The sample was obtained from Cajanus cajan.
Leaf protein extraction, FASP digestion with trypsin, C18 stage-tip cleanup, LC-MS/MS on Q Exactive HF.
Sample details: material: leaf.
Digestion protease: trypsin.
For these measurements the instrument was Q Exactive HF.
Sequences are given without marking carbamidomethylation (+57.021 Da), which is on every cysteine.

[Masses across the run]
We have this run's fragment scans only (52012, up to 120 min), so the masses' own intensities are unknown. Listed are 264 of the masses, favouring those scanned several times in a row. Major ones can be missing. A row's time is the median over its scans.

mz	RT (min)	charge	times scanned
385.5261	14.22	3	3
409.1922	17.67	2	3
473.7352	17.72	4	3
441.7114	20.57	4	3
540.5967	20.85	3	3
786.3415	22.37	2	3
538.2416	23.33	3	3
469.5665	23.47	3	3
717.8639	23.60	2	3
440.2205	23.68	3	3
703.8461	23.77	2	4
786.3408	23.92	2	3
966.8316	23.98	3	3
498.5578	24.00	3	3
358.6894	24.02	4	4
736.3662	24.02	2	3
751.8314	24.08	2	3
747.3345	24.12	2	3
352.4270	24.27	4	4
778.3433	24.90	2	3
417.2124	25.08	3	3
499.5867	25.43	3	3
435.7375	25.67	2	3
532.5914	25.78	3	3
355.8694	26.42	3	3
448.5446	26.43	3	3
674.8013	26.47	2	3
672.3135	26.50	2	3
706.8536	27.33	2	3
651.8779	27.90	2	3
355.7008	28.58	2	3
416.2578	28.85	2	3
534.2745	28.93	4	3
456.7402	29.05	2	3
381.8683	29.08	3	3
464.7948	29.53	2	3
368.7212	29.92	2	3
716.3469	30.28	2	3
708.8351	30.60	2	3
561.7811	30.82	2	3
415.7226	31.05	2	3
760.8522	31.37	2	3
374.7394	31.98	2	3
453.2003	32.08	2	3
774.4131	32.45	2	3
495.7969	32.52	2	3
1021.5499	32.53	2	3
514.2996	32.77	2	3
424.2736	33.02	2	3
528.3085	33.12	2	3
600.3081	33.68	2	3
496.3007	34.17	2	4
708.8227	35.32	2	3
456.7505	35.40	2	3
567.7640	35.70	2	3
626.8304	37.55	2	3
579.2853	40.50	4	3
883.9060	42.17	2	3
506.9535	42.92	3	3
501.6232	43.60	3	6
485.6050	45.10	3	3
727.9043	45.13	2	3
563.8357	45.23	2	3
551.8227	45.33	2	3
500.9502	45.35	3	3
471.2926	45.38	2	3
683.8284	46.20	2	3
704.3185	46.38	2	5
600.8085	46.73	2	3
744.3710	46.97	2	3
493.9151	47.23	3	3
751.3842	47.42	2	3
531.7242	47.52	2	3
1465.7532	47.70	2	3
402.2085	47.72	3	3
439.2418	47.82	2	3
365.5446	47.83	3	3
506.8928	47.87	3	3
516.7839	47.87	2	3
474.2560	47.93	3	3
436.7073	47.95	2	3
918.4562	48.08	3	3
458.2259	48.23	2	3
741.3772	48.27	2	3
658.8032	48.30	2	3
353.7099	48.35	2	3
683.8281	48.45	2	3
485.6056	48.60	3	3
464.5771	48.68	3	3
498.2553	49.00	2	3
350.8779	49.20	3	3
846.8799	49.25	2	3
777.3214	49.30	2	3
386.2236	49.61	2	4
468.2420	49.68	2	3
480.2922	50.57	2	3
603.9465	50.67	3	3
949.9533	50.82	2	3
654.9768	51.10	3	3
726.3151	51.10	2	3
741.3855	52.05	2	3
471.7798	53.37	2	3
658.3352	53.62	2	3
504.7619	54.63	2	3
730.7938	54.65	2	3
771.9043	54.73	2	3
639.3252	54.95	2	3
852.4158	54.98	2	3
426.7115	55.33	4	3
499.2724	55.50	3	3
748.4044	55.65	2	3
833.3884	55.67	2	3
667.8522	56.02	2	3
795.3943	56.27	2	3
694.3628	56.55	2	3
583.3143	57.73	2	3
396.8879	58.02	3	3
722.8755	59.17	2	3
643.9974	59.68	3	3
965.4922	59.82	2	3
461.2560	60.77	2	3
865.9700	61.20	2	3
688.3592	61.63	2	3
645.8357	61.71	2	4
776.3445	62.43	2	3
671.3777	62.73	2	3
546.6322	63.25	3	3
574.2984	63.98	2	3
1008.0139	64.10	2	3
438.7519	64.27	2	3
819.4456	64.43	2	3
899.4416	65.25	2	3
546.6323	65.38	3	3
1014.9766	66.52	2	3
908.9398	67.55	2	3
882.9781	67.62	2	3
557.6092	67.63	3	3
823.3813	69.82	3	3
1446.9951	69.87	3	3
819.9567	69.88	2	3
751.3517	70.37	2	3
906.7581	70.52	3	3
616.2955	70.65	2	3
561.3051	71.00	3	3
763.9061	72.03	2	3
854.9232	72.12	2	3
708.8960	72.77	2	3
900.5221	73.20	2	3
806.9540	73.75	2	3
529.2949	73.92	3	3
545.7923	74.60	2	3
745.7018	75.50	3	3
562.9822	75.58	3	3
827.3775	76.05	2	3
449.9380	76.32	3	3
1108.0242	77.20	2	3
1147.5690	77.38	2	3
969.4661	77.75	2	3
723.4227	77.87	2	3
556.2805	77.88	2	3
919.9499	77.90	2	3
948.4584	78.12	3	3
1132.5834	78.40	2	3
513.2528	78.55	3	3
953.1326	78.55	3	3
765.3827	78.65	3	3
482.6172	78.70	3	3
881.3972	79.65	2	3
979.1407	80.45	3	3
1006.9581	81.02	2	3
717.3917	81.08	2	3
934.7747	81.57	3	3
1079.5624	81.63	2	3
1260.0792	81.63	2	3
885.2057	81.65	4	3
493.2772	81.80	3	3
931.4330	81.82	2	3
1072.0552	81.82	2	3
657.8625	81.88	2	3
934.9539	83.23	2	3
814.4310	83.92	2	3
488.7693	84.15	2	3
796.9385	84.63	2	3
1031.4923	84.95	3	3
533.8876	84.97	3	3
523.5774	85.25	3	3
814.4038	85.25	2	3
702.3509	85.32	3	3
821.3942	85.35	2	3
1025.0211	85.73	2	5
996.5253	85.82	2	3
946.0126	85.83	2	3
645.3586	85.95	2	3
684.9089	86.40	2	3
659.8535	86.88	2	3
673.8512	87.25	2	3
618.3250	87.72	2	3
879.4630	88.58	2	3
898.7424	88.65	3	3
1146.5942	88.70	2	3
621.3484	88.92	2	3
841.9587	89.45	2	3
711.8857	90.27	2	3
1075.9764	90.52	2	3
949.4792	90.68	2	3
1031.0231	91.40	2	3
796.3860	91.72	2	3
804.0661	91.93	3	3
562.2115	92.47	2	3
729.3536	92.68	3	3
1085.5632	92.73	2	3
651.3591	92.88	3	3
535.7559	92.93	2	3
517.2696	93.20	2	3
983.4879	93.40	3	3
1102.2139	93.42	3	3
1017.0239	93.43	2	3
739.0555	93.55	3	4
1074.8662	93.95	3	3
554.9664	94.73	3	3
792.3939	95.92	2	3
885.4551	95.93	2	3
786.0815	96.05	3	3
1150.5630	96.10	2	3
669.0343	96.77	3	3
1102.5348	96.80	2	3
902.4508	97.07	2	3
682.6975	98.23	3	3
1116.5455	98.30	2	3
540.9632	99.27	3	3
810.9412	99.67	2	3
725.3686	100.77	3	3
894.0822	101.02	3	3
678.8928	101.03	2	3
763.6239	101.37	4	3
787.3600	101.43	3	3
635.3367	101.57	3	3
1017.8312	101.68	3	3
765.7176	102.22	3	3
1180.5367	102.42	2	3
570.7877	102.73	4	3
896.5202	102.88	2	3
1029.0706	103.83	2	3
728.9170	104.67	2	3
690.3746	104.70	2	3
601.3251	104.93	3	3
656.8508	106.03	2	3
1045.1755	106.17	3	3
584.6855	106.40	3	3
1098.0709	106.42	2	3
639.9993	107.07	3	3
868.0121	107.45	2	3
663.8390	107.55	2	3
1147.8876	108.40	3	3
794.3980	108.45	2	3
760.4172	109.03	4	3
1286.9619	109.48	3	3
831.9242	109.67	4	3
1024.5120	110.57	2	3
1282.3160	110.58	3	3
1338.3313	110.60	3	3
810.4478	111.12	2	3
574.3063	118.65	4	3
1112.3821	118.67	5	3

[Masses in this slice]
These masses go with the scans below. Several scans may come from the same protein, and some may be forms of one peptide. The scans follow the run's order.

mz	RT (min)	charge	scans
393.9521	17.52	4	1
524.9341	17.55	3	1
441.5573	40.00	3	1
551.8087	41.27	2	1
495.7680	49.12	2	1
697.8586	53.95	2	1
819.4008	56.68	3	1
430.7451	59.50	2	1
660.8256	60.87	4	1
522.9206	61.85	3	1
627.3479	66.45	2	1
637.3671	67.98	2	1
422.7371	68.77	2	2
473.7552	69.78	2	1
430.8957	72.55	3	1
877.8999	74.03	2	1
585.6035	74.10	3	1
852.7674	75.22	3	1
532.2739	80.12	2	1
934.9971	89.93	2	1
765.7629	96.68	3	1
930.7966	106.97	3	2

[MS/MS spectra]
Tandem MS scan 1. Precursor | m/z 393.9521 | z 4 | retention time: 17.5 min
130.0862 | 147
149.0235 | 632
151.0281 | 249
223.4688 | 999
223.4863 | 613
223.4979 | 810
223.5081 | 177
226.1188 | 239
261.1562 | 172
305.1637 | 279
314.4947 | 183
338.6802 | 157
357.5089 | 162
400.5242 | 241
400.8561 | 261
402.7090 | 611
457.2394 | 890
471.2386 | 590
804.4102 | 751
ID: HVRPEGAGHEEINK - 0.90
Identified fragments:
- 130.09: y1-NH3
- 261.16: y2
- 314.49: b9^3+
- 338.68: b6^2+
- 357.51: b10^3+
- 400.52: b11^3+
- 400.86: b11^3+ iso1
- 402.71: b8^2+
- 471.24: b9^2+
- 804.41: b8

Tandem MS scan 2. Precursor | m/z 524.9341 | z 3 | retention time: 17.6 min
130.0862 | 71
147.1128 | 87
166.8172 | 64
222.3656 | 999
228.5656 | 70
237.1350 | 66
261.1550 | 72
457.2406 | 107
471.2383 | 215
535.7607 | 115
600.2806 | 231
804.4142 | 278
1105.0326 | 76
The same neutral mass as scan 1, at another charge and at about the same time. Recurring here: scan 1's b8, b9^2+ and y2.
ID: HVRPEGAGHEEINK - 0.99
Identified fragments:
- 130.09: y1-NH3
- 147.11: y1
- 237.14: b2
- 261.16: y2
- 471.24: b9^2+
- 535.76: b10^2+
- 600.28: b11^2+
- 804.41: b8

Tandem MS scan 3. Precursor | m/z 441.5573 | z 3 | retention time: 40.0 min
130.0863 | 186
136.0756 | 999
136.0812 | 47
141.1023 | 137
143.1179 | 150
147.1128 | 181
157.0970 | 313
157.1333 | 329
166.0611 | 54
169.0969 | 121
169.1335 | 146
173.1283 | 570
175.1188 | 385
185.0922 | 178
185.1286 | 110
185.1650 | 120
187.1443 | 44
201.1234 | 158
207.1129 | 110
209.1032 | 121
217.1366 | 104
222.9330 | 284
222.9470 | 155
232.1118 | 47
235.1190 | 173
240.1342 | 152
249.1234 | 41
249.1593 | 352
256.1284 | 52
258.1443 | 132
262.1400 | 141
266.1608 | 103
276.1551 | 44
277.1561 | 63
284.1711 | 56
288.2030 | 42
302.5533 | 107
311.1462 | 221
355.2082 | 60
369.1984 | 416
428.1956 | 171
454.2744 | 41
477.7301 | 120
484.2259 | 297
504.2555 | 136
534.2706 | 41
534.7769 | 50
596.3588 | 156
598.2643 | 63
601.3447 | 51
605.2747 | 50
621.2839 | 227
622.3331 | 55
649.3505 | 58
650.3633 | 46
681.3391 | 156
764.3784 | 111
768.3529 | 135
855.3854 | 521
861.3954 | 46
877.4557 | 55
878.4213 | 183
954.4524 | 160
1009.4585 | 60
ID: SPALVSFHDGHR - 0.99
Identified fragments:
- 157.10: a2
- 175.12: y1
- 185.09: b2
- 256.13: b3
- 311.15: y5^2+
- 369.20: y3
- 428.20: y7^2+
- 484.23: y4
- 534.27: y9^2+
- 534.78: y9^2+ iso1
- 621.28: y5
- 768.35: y6
- 855.39: y7

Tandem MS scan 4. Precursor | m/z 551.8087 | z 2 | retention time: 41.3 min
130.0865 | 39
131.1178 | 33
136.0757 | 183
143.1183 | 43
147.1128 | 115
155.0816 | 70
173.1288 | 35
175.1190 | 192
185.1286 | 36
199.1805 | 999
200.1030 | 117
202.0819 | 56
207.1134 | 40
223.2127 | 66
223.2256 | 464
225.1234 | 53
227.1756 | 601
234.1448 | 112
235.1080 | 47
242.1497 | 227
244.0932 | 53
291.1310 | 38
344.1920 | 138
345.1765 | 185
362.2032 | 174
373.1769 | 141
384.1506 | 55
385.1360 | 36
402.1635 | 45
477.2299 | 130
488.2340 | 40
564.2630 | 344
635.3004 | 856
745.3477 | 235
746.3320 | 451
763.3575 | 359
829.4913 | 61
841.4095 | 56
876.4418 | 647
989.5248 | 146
ID: ILLQASDQSK - 0.99
Identified fragments:
- 130.09: y1-NH3
- 147.11: y1
- 199.18: a2
- 200.10: int QA
- 227.18: b2
- 234.14: y2
- 242.15: int LQ
- 244.09: int DQ
- 344.19: y3-H2O
- 345.18: y3-NH3
- 362.20: y3
- 373.18: y7-H2O^2+
- 402.16: int QASD
- 477.23: y4
- 564.26: y5
- 635.30: y6
- 745.35: y7-H2O
- 746.33: y7-NH3
- 763.36: y7
- 876.44: y8
- 989.52: y9

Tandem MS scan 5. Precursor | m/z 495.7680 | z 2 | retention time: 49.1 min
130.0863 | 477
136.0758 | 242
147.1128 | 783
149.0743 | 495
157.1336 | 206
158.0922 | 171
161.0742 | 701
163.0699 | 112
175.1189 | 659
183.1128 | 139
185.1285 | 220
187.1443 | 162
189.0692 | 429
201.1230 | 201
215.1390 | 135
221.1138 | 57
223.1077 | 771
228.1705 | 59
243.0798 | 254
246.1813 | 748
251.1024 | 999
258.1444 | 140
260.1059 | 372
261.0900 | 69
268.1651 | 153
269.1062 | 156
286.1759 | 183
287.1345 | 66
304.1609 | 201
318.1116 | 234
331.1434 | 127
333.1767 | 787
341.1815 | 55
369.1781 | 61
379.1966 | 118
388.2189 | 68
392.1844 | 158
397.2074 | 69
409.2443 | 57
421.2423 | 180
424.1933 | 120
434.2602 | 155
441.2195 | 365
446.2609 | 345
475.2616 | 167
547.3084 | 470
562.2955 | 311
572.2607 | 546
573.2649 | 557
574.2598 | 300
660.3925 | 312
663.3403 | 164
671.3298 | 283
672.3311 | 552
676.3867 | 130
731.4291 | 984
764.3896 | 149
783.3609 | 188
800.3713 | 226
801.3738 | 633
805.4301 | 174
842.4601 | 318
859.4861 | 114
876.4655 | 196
ID: MQALTIGEK - 0.99
Identified fragments:
- 130.09: y1-NH3
- 147.11: y1
- 243.08: b2-NH3
- 258.14: y2-H2O
- 260.11: b2
- 268.17: int ALT-H2O
- 286.18: int ALT
- 331.14: b3
- 333.18: y3
- 421.24: y8-H2O^2+
- 446.26: y4
- 547.31: y5
- 660.39: y6
- 731.43: y7
- 842.46: y8-NH3
- 859.49: y8

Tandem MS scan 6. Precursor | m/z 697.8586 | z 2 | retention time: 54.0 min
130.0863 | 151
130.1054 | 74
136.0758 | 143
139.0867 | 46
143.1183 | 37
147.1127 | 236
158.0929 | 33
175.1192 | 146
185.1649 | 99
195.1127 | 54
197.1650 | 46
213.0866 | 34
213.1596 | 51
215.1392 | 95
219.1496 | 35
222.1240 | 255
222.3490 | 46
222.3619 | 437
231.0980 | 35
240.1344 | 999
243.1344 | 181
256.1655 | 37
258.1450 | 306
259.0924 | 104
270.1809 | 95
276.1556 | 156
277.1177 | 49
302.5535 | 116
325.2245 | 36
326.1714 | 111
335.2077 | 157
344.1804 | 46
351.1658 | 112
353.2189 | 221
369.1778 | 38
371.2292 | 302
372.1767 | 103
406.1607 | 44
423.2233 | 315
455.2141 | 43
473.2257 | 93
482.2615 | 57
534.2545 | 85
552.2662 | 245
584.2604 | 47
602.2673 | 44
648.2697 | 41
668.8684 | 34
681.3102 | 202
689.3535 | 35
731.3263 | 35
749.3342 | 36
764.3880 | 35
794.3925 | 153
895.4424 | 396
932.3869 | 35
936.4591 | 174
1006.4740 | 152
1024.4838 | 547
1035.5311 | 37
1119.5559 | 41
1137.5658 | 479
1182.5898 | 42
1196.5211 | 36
ID: EKIETIEEFEK - 0.99
Identified fragments:
- 130.09: y1-NH3
- 147.11: y1
- 213.09: int ET-H2O
- 215.14: int TI
- 231.10: int ET
- 240.13: b2-H2O
- 243.13: int IE
- 258.15: b2
- 259.09: int EE
- 276.16: y2
- 277.12: int EF
- 326.17: int IET-H2O
- 344.18: int IET
- 353.22: b3-H2O
- 371.23: b3
- 372.18: int IEE
- 406.16: int EEF
- 423.22: y3
- 473.23: int ETIE
- 482.26: b4-H2O
- 534.25: y4-H2O
- 552.27: y4
- 681.31: y5
- 794.39: y6
- 895.44: y7
- 1006.47: y8-H2O
- 1024.48: y8
- 1119.56: b9
- 1137.57: y9

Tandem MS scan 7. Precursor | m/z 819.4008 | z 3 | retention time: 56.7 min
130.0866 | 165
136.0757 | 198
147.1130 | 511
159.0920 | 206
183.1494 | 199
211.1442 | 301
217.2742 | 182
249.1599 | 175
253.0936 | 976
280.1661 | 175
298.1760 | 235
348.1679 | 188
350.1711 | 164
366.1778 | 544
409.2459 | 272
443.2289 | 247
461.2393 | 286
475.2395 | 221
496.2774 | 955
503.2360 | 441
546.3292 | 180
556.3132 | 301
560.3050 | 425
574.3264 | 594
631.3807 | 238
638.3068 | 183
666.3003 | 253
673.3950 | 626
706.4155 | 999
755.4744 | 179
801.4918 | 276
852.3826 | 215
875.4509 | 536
ID: HDIHYWLGKDTSQDEAGTAAIK - 0.90
Identified fragments:
- 130.09: y1-NH3
- 136.08: Imm-Y
- 147.11: y1
- 159.09: Imm-W
- 253.09: b2
- 348.17: b3-H2O
- 366.18: b3
- 475.24: a4
- 503.24: b4
- 631.38: y7
- 638.31: a5
- 666.30: b5
- 852.38: b6
- 875.45: y9

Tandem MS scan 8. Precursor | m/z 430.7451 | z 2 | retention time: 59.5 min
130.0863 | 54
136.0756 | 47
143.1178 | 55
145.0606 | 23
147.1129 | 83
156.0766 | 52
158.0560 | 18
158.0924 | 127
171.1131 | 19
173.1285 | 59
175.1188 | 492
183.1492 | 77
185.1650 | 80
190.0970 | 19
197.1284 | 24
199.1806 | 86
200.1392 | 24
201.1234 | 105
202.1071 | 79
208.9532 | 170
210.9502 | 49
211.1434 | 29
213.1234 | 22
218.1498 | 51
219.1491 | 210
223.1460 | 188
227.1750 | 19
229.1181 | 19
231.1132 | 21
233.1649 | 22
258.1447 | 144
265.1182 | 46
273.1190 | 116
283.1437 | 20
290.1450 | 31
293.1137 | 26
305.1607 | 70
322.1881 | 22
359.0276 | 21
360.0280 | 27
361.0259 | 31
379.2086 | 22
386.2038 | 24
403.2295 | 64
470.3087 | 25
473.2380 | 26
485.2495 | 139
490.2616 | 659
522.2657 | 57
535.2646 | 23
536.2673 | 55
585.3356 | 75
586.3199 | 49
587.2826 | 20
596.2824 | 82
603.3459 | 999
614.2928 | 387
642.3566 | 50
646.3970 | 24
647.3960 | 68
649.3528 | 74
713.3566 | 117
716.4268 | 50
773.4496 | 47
ID: SGILSLDR - 0.99
Identified fragments:
- 143.12: int GI-CO
- 145.06: b2
- 158.09: y1-NH3
- 171.11: int GI
- 173.13: int LS-CO
- 175.12: y1
- 199.18: int IL-CO
- 201.12: int LS
- 227.18: int IL
- 229.12: int LD
- 258.14: b3
- 273.12: y2-NH3
- 290.15: y2
- 386.20: y3-NH3
- 403.23: y3
- 473.24: y4-NH3
- 490.26: y4
- 585.34: y5-H2O
- 586.32: y5-NH3
- 603.35: y5
- 716.43: y6
- 773.45: y7

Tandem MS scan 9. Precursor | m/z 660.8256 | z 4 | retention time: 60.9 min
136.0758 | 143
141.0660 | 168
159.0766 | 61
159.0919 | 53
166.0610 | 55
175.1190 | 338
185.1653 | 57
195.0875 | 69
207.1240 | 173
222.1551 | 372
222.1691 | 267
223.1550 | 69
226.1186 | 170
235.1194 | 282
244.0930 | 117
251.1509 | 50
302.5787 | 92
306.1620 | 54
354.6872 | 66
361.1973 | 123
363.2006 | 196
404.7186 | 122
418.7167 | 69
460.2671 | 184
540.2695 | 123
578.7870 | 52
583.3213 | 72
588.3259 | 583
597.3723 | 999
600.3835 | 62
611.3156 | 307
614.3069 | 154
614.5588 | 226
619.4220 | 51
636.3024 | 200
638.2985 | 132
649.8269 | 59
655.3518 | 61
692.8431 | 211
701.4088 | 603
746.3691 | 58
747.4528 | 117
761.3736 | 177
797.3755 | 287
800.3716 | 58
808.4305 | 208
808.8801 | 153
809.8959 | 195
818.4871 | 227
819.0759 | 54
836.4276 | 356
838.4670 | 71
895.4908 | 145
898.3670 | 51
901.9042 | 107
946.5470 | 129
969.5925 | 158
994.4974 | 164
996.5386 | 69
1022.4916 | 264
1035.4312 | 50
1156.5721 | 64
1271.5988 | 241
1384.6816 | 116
ID: ADPVREEPQPHIDCTGHLQVWR - 0.99
Identified fragments:
- 159.08: a2
- 159.09: Imm-W
- 175.12: y1
- 361.20: y2
- 460.27: y3
- 540.27: y13^3+
- 578.79: y9^2+
- 588.33: y4
- 611.32: int PVREE
- 614.31: y20^4+
- 614.56: y20^4+ iso1
- 636.30: y10^2+
- 692.84: y11^2+
- 701.41: y5
- 761.37: y12^2+
- 797.38: b7
- 809.90: y13^2+
- 838.47: y6
- 895.49: y7
- 901.90: b16^2+
- 994.50: a9
- 996.54: y8
- 1022.49: b9
- 1156.57: y9
- 1271.60: y10
- 1384.68: y11

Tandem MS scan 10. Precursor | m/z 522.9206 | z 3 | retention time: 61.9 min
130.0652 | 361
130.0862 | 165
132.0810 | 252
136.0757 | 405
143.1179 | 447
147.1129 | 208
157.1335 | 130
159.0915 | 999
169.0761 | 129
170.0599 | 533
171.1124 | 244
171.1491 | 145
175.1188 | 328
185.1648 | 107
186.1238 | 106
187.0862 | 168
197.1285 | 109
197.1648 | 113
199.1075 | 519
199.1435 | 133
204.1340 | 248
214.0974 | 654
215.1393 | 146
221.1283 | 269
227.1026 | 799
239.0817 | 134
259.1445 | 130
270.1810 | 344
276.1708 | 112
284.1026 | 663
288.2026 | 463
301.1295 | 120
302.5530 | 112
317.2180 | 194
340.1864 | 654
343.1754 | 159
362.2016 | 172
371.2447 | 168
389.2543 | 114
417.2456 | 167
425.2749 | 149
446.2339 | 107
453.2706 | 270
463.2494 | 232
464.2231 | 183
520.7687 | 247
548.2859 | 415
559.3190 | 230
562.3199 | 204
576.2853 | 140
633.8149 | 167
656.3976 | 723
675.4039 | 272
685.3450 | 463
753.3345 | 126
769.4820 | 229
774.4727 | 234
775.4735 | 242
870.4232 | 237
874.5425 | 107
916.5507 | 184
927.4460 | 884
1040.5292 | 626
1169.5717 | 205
ID: WNPELGGQHMELR - 0.99
Identified fragments:
- 159.09: Imm-W
- 175.12: y1
- 284.10: b2-NH3
- 288.20: y2
- 301.13: b2
- 340.19: int PEL
- 343.18: y5^2+
- 417.25: y3
- 464.22: y8^2+
- 520.77: y9^2+
- 548.29: y4
- 576.29: y10-H2O^2+
- 633.81: y11^2+
- 685.35: y5
- 870.42: y7
- 927.45: y8
- 1040.53: y9
- 1169.57: y10
Another precursor seems to contribute: GIVVLVTSQK/2 at m/z 522.33, with y1 147.11, b2 171.11, b3 270.18, y3 362.20, y4 463.25, y5 562.32, y6 675.40, b8 769.48, y7 774.47

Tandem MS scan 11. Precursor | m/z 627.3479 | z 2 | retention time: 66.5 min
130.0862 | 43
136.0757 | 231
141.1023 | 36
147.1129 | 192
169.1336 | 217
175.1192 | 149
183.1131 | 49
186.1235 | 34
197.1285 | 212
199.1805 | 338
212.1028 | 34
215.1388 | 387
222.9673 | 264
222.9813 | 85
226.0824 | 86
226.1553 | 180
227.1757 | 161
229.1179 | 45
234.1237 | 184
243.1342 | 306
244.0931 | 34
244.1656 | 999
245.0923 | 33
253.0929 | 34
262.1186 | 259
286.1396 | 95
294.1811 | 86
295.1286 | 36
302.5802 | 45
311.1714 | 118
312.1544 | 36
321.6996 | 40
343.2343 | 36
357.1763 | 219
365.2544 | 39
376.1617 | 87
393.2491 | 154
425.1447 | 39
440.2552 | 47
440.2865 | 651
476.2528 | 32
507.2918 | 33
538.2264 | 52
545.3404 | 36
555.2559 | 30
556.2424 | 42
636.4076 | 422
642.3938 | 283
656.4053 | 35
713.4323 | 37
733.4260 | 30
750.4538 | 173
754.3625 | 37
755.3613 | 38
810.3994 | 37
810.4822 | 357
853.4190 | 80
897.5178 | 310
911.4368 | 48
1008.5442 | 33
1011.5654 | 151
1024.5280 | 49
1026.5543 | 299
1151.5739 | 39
ID: IENFNPVPVPK - 0.99
Identified fragments:
- 130.09: y1-NH3
- 147.11: y1
- 169.13: int PV-CO
- 197.13: int PV
- 212.10: int NP
- 215.14: a2
- 226.08: int EN-H2O
- 226.16: y2-H2O
- 234.12: int NF-CO
- 243.13: b2
- 244.09: int EN
- 244.17: y2
- 262.12: int NF
- 294.18: int PVP
- 311.17: int NPV
- 343.23: y3
- 357.18: b3
- 376.16: int NFN
- 393.25: int PVPV
- 440.29: y4
- 636.41: y6
- 733.43: y7-NH3
- 750.45: y7
- 897.52: y8
- 1011.57: y9

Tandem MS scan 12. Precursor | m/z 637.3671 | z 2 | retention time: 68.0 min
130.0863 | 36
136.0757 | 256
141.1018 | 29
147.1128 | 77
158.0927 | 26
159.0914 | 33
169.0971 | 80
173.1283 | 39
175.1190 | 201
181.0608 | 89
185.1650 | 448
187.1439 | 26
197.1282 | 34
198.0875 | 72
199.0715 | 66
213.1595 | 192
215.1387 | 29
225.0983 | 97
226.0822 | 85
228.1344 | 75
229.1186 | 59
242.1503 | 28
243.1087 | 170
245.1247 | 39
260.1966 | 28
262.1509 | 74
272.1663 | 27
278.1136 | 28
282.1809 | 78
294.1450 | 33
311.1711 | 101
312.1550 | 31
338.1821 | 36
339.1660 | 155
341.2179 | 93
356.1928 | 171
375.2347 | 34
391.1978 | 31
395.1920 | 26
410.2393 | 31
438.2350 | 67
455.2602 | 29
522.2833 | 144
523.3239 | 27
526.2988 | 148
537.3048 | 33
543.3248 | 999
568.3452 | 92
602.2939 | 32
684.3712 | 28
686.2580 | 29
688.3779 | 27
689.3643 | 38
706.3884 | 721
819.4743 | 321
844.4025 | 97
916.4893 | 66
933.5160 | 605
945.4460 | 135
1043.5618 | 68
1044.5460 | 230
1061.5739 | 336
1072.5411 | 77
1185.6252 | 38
ID: VIQNLYPALSR - 0.99
Identified fragments:
- 136.08: Imm-Y
- 141.10: int PA-CO
- 158.09: y1-NH3
- 169.10: int PA
- 175.12: y1
- 185.17: a2
- 213.16: b2
- 228.13: int NL
- 242.15: int IQ
- 243.11: int QN
- 245.12: y2-NH3
- 262.15: y2
- 272.17: y5^2+
- 282.18: int PAL
- 341.22: b3
- 356.19: int IQN
- 375.23: y3
- 391.20: int NLY
- 410.24: y7^2+
- 438.24: b4-NH3
- 455.26: b4
- 522.28: y9-H2O^2+
- 526.30: y5-NH3
- 543.32: y5
- 568.35: b5
- 688.38: y6-H2O
- 689.36: y6-NH3
- 706.39: y6
- 819.47: y7
- 916.49: y8-NH3
- 933.52: y8
- 1043.56: y9-H2O
- 1044.55: y9-NH3
- 1061.57: y9
Another precursor seems to contribute: ESITCFNYIK/2 at m/z 637.81, with y1 147.11, y2 260.20, y4 537.30, y5 684.37, y6 844.40, y7 945.45

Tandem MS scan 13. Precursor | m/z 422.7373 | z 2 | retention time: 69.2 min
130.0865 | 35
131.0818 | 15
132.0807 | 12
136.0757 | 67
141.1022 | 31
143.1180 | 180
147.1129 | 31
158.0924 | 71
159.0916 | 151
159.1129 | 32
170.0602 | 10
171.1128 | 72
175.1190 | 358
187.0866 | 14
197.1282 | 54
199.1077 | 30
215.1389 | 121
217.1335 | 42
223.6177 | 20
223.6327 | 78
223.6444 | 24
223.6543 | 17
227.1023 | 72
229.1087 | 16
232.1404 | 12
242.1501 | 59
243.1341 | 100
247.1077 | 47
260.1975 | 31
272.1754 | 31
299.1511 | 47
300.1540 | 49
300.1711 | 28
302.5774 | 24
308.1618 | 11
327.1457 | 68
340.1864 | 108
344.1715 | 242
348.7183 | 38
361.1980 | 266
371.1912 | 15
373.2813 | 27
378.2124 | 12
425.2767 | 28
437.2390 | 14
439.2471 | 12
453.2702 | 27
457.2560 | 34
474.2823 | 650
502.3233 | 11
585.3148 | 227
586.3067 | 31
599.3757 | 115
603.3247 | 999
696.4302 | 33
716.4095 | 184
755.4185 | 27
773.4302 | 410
ID: AGLEIWR - 0.99
Identified fragments:
- 143.12: int GL-CO
- 158.09: y1-NH3
- 159.09: Imm-W
- 171.11: int GL
- 175.12: y1
- 215.14: int LE-CO
- 242.15: b3
- 243.13: int LE
- 272.18: int IW-CO
- 300.15: int GLE
- 300.17: int IW
- 344.17: y2-NH3
- 361.20: y2
- 371.19: b4
- 378.21: y6-H2O^2+
- 457.26: y3-NH3
- 474.28: y3
- 585.31: y4-H2O
- 603.32: y4
- 716.41: y5
- 755.42: y6-H2O
- 773.43: y6

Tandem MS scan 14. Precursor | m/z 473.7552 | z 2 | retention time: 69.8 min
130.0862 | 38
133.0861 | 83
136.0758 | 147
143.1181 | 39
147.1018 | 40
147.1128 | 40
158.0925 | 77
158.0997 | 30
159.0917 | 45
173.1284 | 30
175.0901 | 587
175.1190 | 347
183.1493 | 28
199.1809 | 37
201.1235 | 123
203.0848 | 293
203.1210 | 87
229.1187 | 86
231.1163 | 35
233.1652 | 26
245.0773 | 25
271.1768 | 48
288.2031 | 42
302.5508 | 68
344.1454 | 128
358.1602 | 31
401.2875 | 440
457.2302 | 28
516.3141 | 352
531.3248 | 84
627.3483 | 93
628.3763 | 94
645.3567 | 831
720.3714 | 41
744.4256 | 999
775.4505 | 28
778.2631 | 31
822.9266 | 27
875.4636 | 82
ID: AMVEDLLR - 0.99
Identified fragments:
- 158.09: y1-NH3
- 175.09: a2
- 175.12: y1
- 201.12: int VE-CO
- 203.08: b2
- 203.12: int MV-CO
- 229.12: int VE
- 231.12: int MV
- 245.08: int ED
- 271.18: y2-NH3
- 288.20: y2
- 344.15: int VED
- 358.16: int EDL
- 401.29: y3
- 457.23: int VEDL
- 516.31: y4
- 627.35: y5-H2O
- 645.36: y5
- 744.43: y6
- 875.46: y7

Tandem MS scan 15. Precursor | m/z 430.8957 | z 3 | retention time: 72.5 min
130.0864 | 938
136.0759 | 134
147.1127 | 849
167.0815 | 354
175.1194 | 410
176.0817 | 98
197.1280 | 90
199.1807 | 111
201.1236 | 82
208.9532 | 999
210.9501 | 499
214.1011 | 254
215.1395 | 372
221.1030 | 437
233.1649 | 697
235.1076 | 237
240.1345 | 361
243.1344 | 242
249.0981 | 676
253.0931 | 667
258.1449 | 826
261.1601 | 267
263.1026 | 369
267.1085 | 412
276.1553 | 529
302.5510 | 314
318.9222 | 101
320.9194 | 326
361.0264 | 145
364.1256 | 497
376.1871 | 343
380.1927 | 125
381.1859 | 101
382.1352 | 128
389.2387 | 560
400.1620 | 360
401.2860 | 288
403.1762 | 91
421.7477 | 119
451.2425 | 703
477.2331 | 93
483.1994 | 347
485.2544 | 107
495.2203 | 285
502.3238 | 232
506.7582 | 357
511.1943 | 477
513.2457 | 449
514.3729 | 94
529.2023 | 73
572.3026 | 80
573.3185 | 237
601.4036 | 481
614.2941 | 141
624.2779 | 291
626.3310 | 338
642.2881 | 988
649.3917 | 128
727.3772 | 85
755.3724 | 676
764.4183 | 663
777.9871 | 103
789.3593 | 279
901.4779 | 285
ID: FLEHDFLLEK - 0.99
Identified fragments:
- 130.09: y1-NH3
- 147.11: y1
- 233.16: a2
- 258.14: y2-H2O
- 261.16: b2
- 276.16: y2
- 364.13: int EHD-H2O
- 376.19: int DFL
- 380.19: int LEH
- 382.14: int EHD
- 389.24: y3
- 400.16: int HDF
- 451.24: y7^2+
- 495.22: int LEHD
- 502.32: y4
- 506.76: y8-H2O^2+
- 513.25: int HDFL
- 529.20: int EHDF
- 572.30: y9^2+
- 614.29: a5
- 624.28: b5-H2O
- 642.29: b5
- 649.39: y5
- 764.42: y6
- 789.36: b6
- 901.48: y7

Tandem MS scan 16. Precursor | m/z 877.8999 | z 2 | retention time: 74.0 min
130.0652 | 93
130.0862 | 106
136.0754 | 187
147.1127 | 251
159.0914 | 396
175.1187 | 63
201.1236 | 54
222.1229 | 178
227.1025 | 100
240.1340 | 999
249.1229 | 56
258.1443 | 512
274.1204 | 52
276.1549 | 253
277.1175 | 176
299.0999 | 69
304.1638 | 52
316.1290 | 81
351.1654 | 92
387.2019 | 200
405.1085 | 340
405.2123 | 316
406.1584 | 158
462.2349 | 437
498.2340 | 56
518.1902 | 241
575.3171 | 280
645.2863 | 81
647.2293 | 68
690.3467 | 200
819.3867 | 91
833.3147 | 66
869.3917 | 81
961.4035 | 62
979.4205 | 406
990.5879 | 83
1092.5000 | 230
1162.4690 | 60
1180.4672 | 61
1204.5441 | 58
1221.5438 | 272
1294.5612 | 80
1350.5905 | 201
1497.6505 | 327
ID: EKFEELCEDIWEK - 0.99
Identified fragments:
- 130.09: y1-NH3
- 147.11: y1
- 159.09: Imm-W
- 240.13: b2-H2O
- 249.12: int FE-CO
- 258.14: b2
- 274.12: int LC
- 276.15: y2
- 277.12: int FE
- 316.13: int WE
- 387.20: b3-H2O
- 405.11: int CED
- 405.21: b3
- 406.16: int FEE
- 462.23: y3
- 518.19: int LCED
- 575.32: y4
- 645.29: b5-H2O
- 690.35: y5
- 819.39: y6
- 869.39: prec-NH3^2+
- 961.40: y7-H2O
- 979.42: y7
- 1092.50: y8
- 1162.47: b9-H2O
- 1221.54: y9
- 1350.59: y10
- 1497.65: y11

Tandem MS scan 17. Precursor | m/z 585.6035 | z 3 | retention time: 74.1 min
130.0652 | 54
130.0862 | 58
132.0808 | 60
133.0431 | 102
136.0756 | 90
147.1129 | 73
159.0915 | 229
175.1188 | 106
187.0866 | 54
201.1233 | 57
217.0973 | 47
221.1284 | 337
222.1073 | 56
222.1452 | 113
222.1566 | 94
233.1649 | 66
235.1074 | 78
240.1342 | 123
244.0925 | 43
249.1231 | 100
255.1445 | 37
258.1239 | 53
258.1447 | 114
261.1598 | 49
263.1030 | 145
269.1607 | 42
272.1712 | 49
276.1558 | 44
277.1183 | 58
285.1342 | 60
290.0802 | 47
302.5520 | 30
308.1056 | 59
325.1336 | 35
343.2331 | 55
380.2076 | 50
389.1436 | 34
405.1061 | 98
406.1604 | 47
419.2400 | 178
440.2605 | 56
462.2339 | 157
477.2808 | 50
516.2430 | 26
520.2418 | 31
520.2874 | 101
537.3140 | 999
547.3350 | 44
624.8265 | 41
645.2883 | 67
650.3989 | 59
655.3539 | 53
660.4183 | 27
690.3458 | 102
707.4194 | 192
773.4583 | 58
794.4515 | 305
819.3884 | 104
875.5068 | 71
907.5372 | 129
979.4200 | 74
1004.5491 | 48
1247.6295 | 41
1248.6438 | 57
The same neutral mass as scan 16, in a different charge state and at about the same time. Recurring here: scan 16's b2, y1, y2, y3, y5, y6 and y7.
ID: EKFEELCEDIWEK - 0.99
Identified fragments:
- 130.09: y1-NH3
- 133.04: Imm-C(cam)
- 147.11: y1
- 159.09: Imm-W
- 240.13: b2-H2O
- 258.14: b2
- 276.16: y2
- 462.23: y3
- 516.24: b4-H2O
- 645.29: b5-H2O
- 690.35: y5
- 819.39: y6
- 979.42: y7
Another precursor seems to contribute: FDLSGIPPAPR/2 at m/z 585.32, with y1 175.12, b2 263.10, y2 272.17, y4 440.26, b5 520.24, y5 537.31, y6 650.40, y7 707.42, y8 794.45, y9 907.54

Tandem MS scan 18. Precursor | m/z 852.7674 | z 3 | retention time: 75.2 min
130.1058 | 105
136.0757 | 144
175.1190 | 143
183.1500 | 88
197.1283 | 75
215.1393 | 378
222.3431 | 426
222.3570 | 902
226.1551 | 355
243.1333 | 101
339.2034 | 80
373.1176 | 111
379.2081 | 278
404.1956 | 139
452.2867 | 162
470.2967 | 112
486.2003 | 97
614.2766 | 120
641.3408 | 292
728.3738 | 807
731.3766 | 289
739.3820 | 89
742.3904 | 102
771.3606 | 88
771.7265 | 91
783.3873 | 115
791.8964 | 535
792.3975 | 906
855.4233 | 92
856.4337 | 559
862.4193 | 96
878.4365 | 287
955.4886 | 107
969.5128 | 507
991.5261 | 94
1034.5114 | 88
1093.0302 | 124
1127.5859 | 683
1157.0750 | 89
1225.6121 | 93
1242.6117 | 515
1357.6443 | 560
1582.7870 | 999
ID: unidentified

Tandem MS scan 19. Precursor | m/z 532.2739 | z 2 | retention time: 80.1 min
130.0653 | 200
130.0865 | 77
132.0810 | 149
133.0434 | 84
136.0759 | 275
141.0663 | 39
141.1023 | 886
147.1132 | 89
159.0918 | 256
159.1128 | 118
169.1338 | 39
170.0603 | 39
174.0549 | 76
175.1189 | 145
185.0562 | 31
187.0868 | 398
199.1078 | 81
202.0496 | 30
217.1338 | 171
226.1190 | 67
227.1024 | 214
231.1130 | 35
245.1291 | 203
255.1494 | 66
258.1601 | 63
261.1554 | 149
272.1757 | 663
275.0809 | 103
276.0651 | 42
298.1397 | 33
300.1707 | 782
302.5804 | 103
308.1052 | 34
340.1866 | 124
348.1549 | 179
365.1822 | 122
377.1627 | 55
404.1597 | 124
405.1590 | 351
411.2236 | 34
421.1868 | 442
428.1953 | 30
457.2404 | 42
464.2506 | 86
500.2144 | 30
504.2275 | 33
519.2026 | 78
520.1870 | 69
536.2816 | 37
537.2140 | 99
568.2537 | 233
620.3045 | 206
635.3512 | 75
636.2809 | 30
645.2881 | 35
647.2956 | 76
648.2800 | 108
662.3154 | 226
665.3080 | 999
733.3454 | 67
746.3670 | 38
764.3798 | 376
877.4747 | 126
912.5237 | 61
ID: IWVPFCNK - 0.95
Identified fragments:
- 130.09: y1-NH3
- 133.04: Imm-C(cam)
- 147.11: y1
- 159.09: Imm-W
- 217.13: int PF-CO
- 245.13: int PF
- 261.16: y2
- 272.18: a2
- 275.08: int CN
- 300.17: b2
- 308.11: int FC
- 404.16: y3-NH3
- 405.16: int PFC
- 421.19: y3
- 504.23: int VPFC
- 519.20: int PFCN
- 568.25: y4
- 648.28: y5-NH3
- 665.31: y5
- 764.38: y6

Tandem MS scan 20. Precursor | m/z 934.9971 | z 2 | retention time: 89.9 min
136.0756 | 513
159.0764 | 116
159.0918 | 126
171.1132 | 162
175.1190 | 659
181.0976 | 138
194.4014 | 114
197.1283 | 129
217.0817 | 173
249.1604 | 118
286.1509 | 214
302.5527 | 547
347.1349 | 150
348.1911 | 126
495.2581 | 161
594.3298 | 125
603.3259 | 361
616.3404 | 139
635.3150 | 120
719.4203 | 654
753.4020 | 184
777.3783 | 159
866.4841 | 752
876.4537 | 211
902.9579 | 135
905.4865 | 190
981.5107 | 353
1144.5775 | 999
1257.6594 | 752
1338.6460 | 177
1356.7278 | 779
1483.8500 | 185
ID: GGPTSLVIYDIHALQER - 0.99
Identified fragments:
- 136.08: Imm-Y
- 175.12: y1
- 286.15: y2-H2O
- 495.26: b6-H2O
- 594.33: b7-H2O
- 616.34: y5
- 753.40: y6
- 866.48: y7
- 981.51: y8
- 1144.58: y9
- 1257.66: y10
- 1356.73: y11

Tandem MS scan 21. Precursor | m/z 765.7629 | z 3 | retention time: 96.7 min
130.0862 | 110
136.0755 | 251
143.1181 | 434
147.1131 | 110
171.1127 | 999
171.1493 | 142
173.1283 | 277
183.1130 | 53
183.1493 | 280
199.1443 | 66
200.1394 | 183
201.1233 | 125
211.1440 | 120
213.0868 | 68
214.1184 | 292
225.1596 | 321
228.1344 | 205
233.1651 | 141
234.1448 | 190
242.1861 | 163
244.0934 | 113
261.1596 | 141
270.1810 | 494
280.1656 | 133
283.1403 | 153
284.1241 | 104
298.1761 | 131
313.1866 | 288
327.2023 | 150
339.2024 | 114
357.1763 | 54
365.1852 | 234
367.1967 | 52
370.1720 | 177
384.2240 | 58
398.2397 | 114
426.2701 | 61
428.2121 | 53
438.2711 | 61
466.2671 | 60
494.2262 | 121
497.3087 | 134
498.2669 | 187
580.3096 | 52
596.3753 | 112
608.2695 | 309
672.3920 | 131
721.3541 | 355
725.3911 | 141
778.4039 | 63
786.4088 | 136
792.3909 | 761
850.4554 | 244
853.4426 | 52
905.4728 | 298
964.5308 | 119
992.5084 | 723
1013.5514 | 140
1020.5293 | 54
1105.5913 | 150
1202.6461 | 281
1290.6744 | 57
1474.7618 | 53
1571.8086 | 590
ID: VAVVNLKPGQSPISIAINEMSK - 0.98
Identified fragments:
- 130.09: y1-NH3
- 143.12: a2
- 147.11: y1
- 171.11: b2
- 171.15: int VV-CO
- 173.13: int IS-CO
- 183.11: int IS-H2O
- 183.15: int PI-CO
- 199.14: int VV
- 200.14: int NL-CO
- 201.12: int IS
- 211.14: int PI
- 214.12: int VN
- 228.13: int NL
- 234.14: y2
- 242.19: a3
- 244.09: int NE
- 270.18: b3
- 280.17: int SPI-H2O
- 283.14: int PGQ
- 298.18: int SPI
- 313.19: int VVN
- 327.20: int VNL
- 357.18: int INE
- 365.19: y3
- 370.17: int PGQS
- 384.22: int AVVN
- 426.27: int VVNL
- 428.21: int AINE
- 466.27: b5-NH3
- 494.23: y4
- 580.31: int PGQSPI
- 596.38: b6
- 608.27: y5
- 721.35: y6
- 786.41: y15^2+
- 792.39: y7
- 850.46: y16^2+
- 905.47: y8
- 992.51: y9
- 1013.55: y19^2+
- 1105.59: y10
- 1202.65: y11
- 1474.76: y14
- 1571.81: y15

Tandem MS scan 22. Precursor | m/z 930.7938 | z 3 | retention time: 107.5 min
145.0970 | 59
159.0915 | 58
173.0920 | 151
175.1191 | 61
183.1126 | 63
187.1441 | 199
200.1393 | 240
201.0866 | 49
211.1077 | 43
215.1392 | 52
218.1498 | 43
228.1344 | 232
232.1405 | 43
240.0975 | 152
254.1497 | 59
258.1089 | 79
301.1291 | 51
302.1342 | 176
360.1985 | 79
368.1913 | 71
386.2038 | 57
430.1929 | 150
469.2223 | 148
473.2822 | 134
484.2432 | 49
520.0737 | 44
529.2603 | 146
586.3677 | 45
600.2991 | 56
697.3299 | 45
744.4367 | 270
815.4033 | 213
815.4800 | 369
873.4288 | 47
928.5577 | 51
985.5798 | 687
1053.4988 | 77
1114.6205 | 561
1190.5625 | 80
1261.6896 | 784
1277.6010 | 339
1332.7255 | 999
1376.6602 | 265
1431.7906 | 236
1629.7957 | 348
ID: NLTGIWNFTNPGVVSHNEILDMYR - 0.90
Identified fragments:
- 159.09: Imm-W
- 175.12: y1
- 200.14: a2
- 211.11: b2-NH3
- 228.13: b2
- 254.15: int PGV
- 368.19: b4-H2O
- 386.20: b4
- 469.22: y3
- 697.33: y5
- 815.40: y14^2+
- 1053.50: y8
- 1190.56: y9
- 1277.60: y10
- 1376.66: y11
- 1629.80: y14

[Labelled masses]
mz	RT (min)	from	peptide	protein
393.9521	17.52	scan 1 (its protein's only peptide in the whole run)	HVRPEGAGHEEINK	Serrate RNA effector molecule (A0A151SY82) (rests on one peptide)
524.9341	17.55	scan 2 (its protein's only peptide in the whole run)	HVRPEGAGHEEINK	Serrate RNA effector molecule (A0A151SY82) (rests on one peptide)
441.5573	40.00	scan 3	SPALVSFHDGHR	Hypoxia up-regulated protein 1 (A0A151TQH5)
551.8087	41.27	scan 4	ILLQASDQSK	Villin-4 (A0A151T5S9)
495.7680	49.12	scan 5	MQALTIGEK	Villin-4 (A0A151T5S9)
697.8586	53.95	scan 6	EKIETIEEFEK	Hypoxia up-regulated protein 1 (A0A151TQH5)
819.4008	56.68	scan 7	HDIHYWLGKDTSQDEAGTAAIK	Villin-4 (A0A151T5S9)
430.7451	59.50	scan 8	SGILSLDR	Hypoxia up-regulated protein 1 (A0A151TQH5)
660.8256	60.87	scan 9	ADPVREEPQPHIDCTGHLQVWR	Villin-4 (A0A151T5S9)
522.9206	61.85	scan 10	WNPELGGQHMELR	Hypoxia up-regulated protein 1 (A0A151TQH5)
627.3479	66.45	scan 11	IENFNPVPVPK	Villin-4 (A0A151T5S9)
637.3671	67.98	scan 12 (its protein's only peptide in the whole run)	VIQNLYPALSR	Galactose-1-phosphate uridyl transferase (A0A151T4Z3) (rests on one peptide)
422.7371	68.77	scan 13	AGLEIWR	Villin-4 (A0A151T5S9)
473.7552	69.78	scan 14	AMVEDLLR	Rhamnose biosynthetic enzyme 1 (A0A151SNX8)
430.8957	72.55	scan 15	FLEHDFLLEK	Villin-4 (A0A151T5S9)
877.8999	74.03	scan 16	EKFEELCEDIWEK	Hypoxia up-regulated protein 1 (A0A151TQH5)
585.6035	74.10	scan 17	EKFEELCEDIWEK	Hypoxia up-regulated protein 1 (A0A151TQH5)
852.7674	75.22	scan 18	unknown	-
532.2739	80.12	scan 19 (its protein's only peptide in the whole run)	IWVPFCNK	cellulose synthase (UDP-forming) (A0A151U4C3) (rests on one peptide)
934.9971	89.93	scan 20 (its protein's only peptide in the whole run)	GGPTSLVIYDIHALQER	ribose-phosphate diphosphokinase (A0A151RBV7) (rests on one peptide)
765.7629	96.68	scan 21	VAVVNLKPGQSPISIAINEMSK	Hypoxia up-regulated protein 1 (A0A151TQH5)
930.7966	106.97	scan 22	NLTGIWNFTNPGVVSHNEILDMYR	Rhamnose biosynthetic enzyme 1 (A0A151SNX8)

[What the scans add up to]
- Scans 3, 6, 8, 10, 16, 17 and 21: 6 peptides of Hypoxia up-regulated protein 1 (KK1_008523, A0A151TQH5). These scans cover residues 36-57, 60-71, 86-98, 164-176, 360-367 and 502-512 of its 717 residues.
- Scans 4, 5, 7, 9, 11, 13 and 15: 7 peptides of Villin-4 (KK1_016917, A0A151T5S9). These scans cover residues 19-36, 63-84, 374-395, 402-411 and 672-690 of its 959 residues.
- Scans 14 and 22: 2 peptides of Rhamnose biosynthetic enzyme 1 (KK1_002709, A0A151SNX8). These scans cover residues 147-154 and 212-235 of its 297 residues.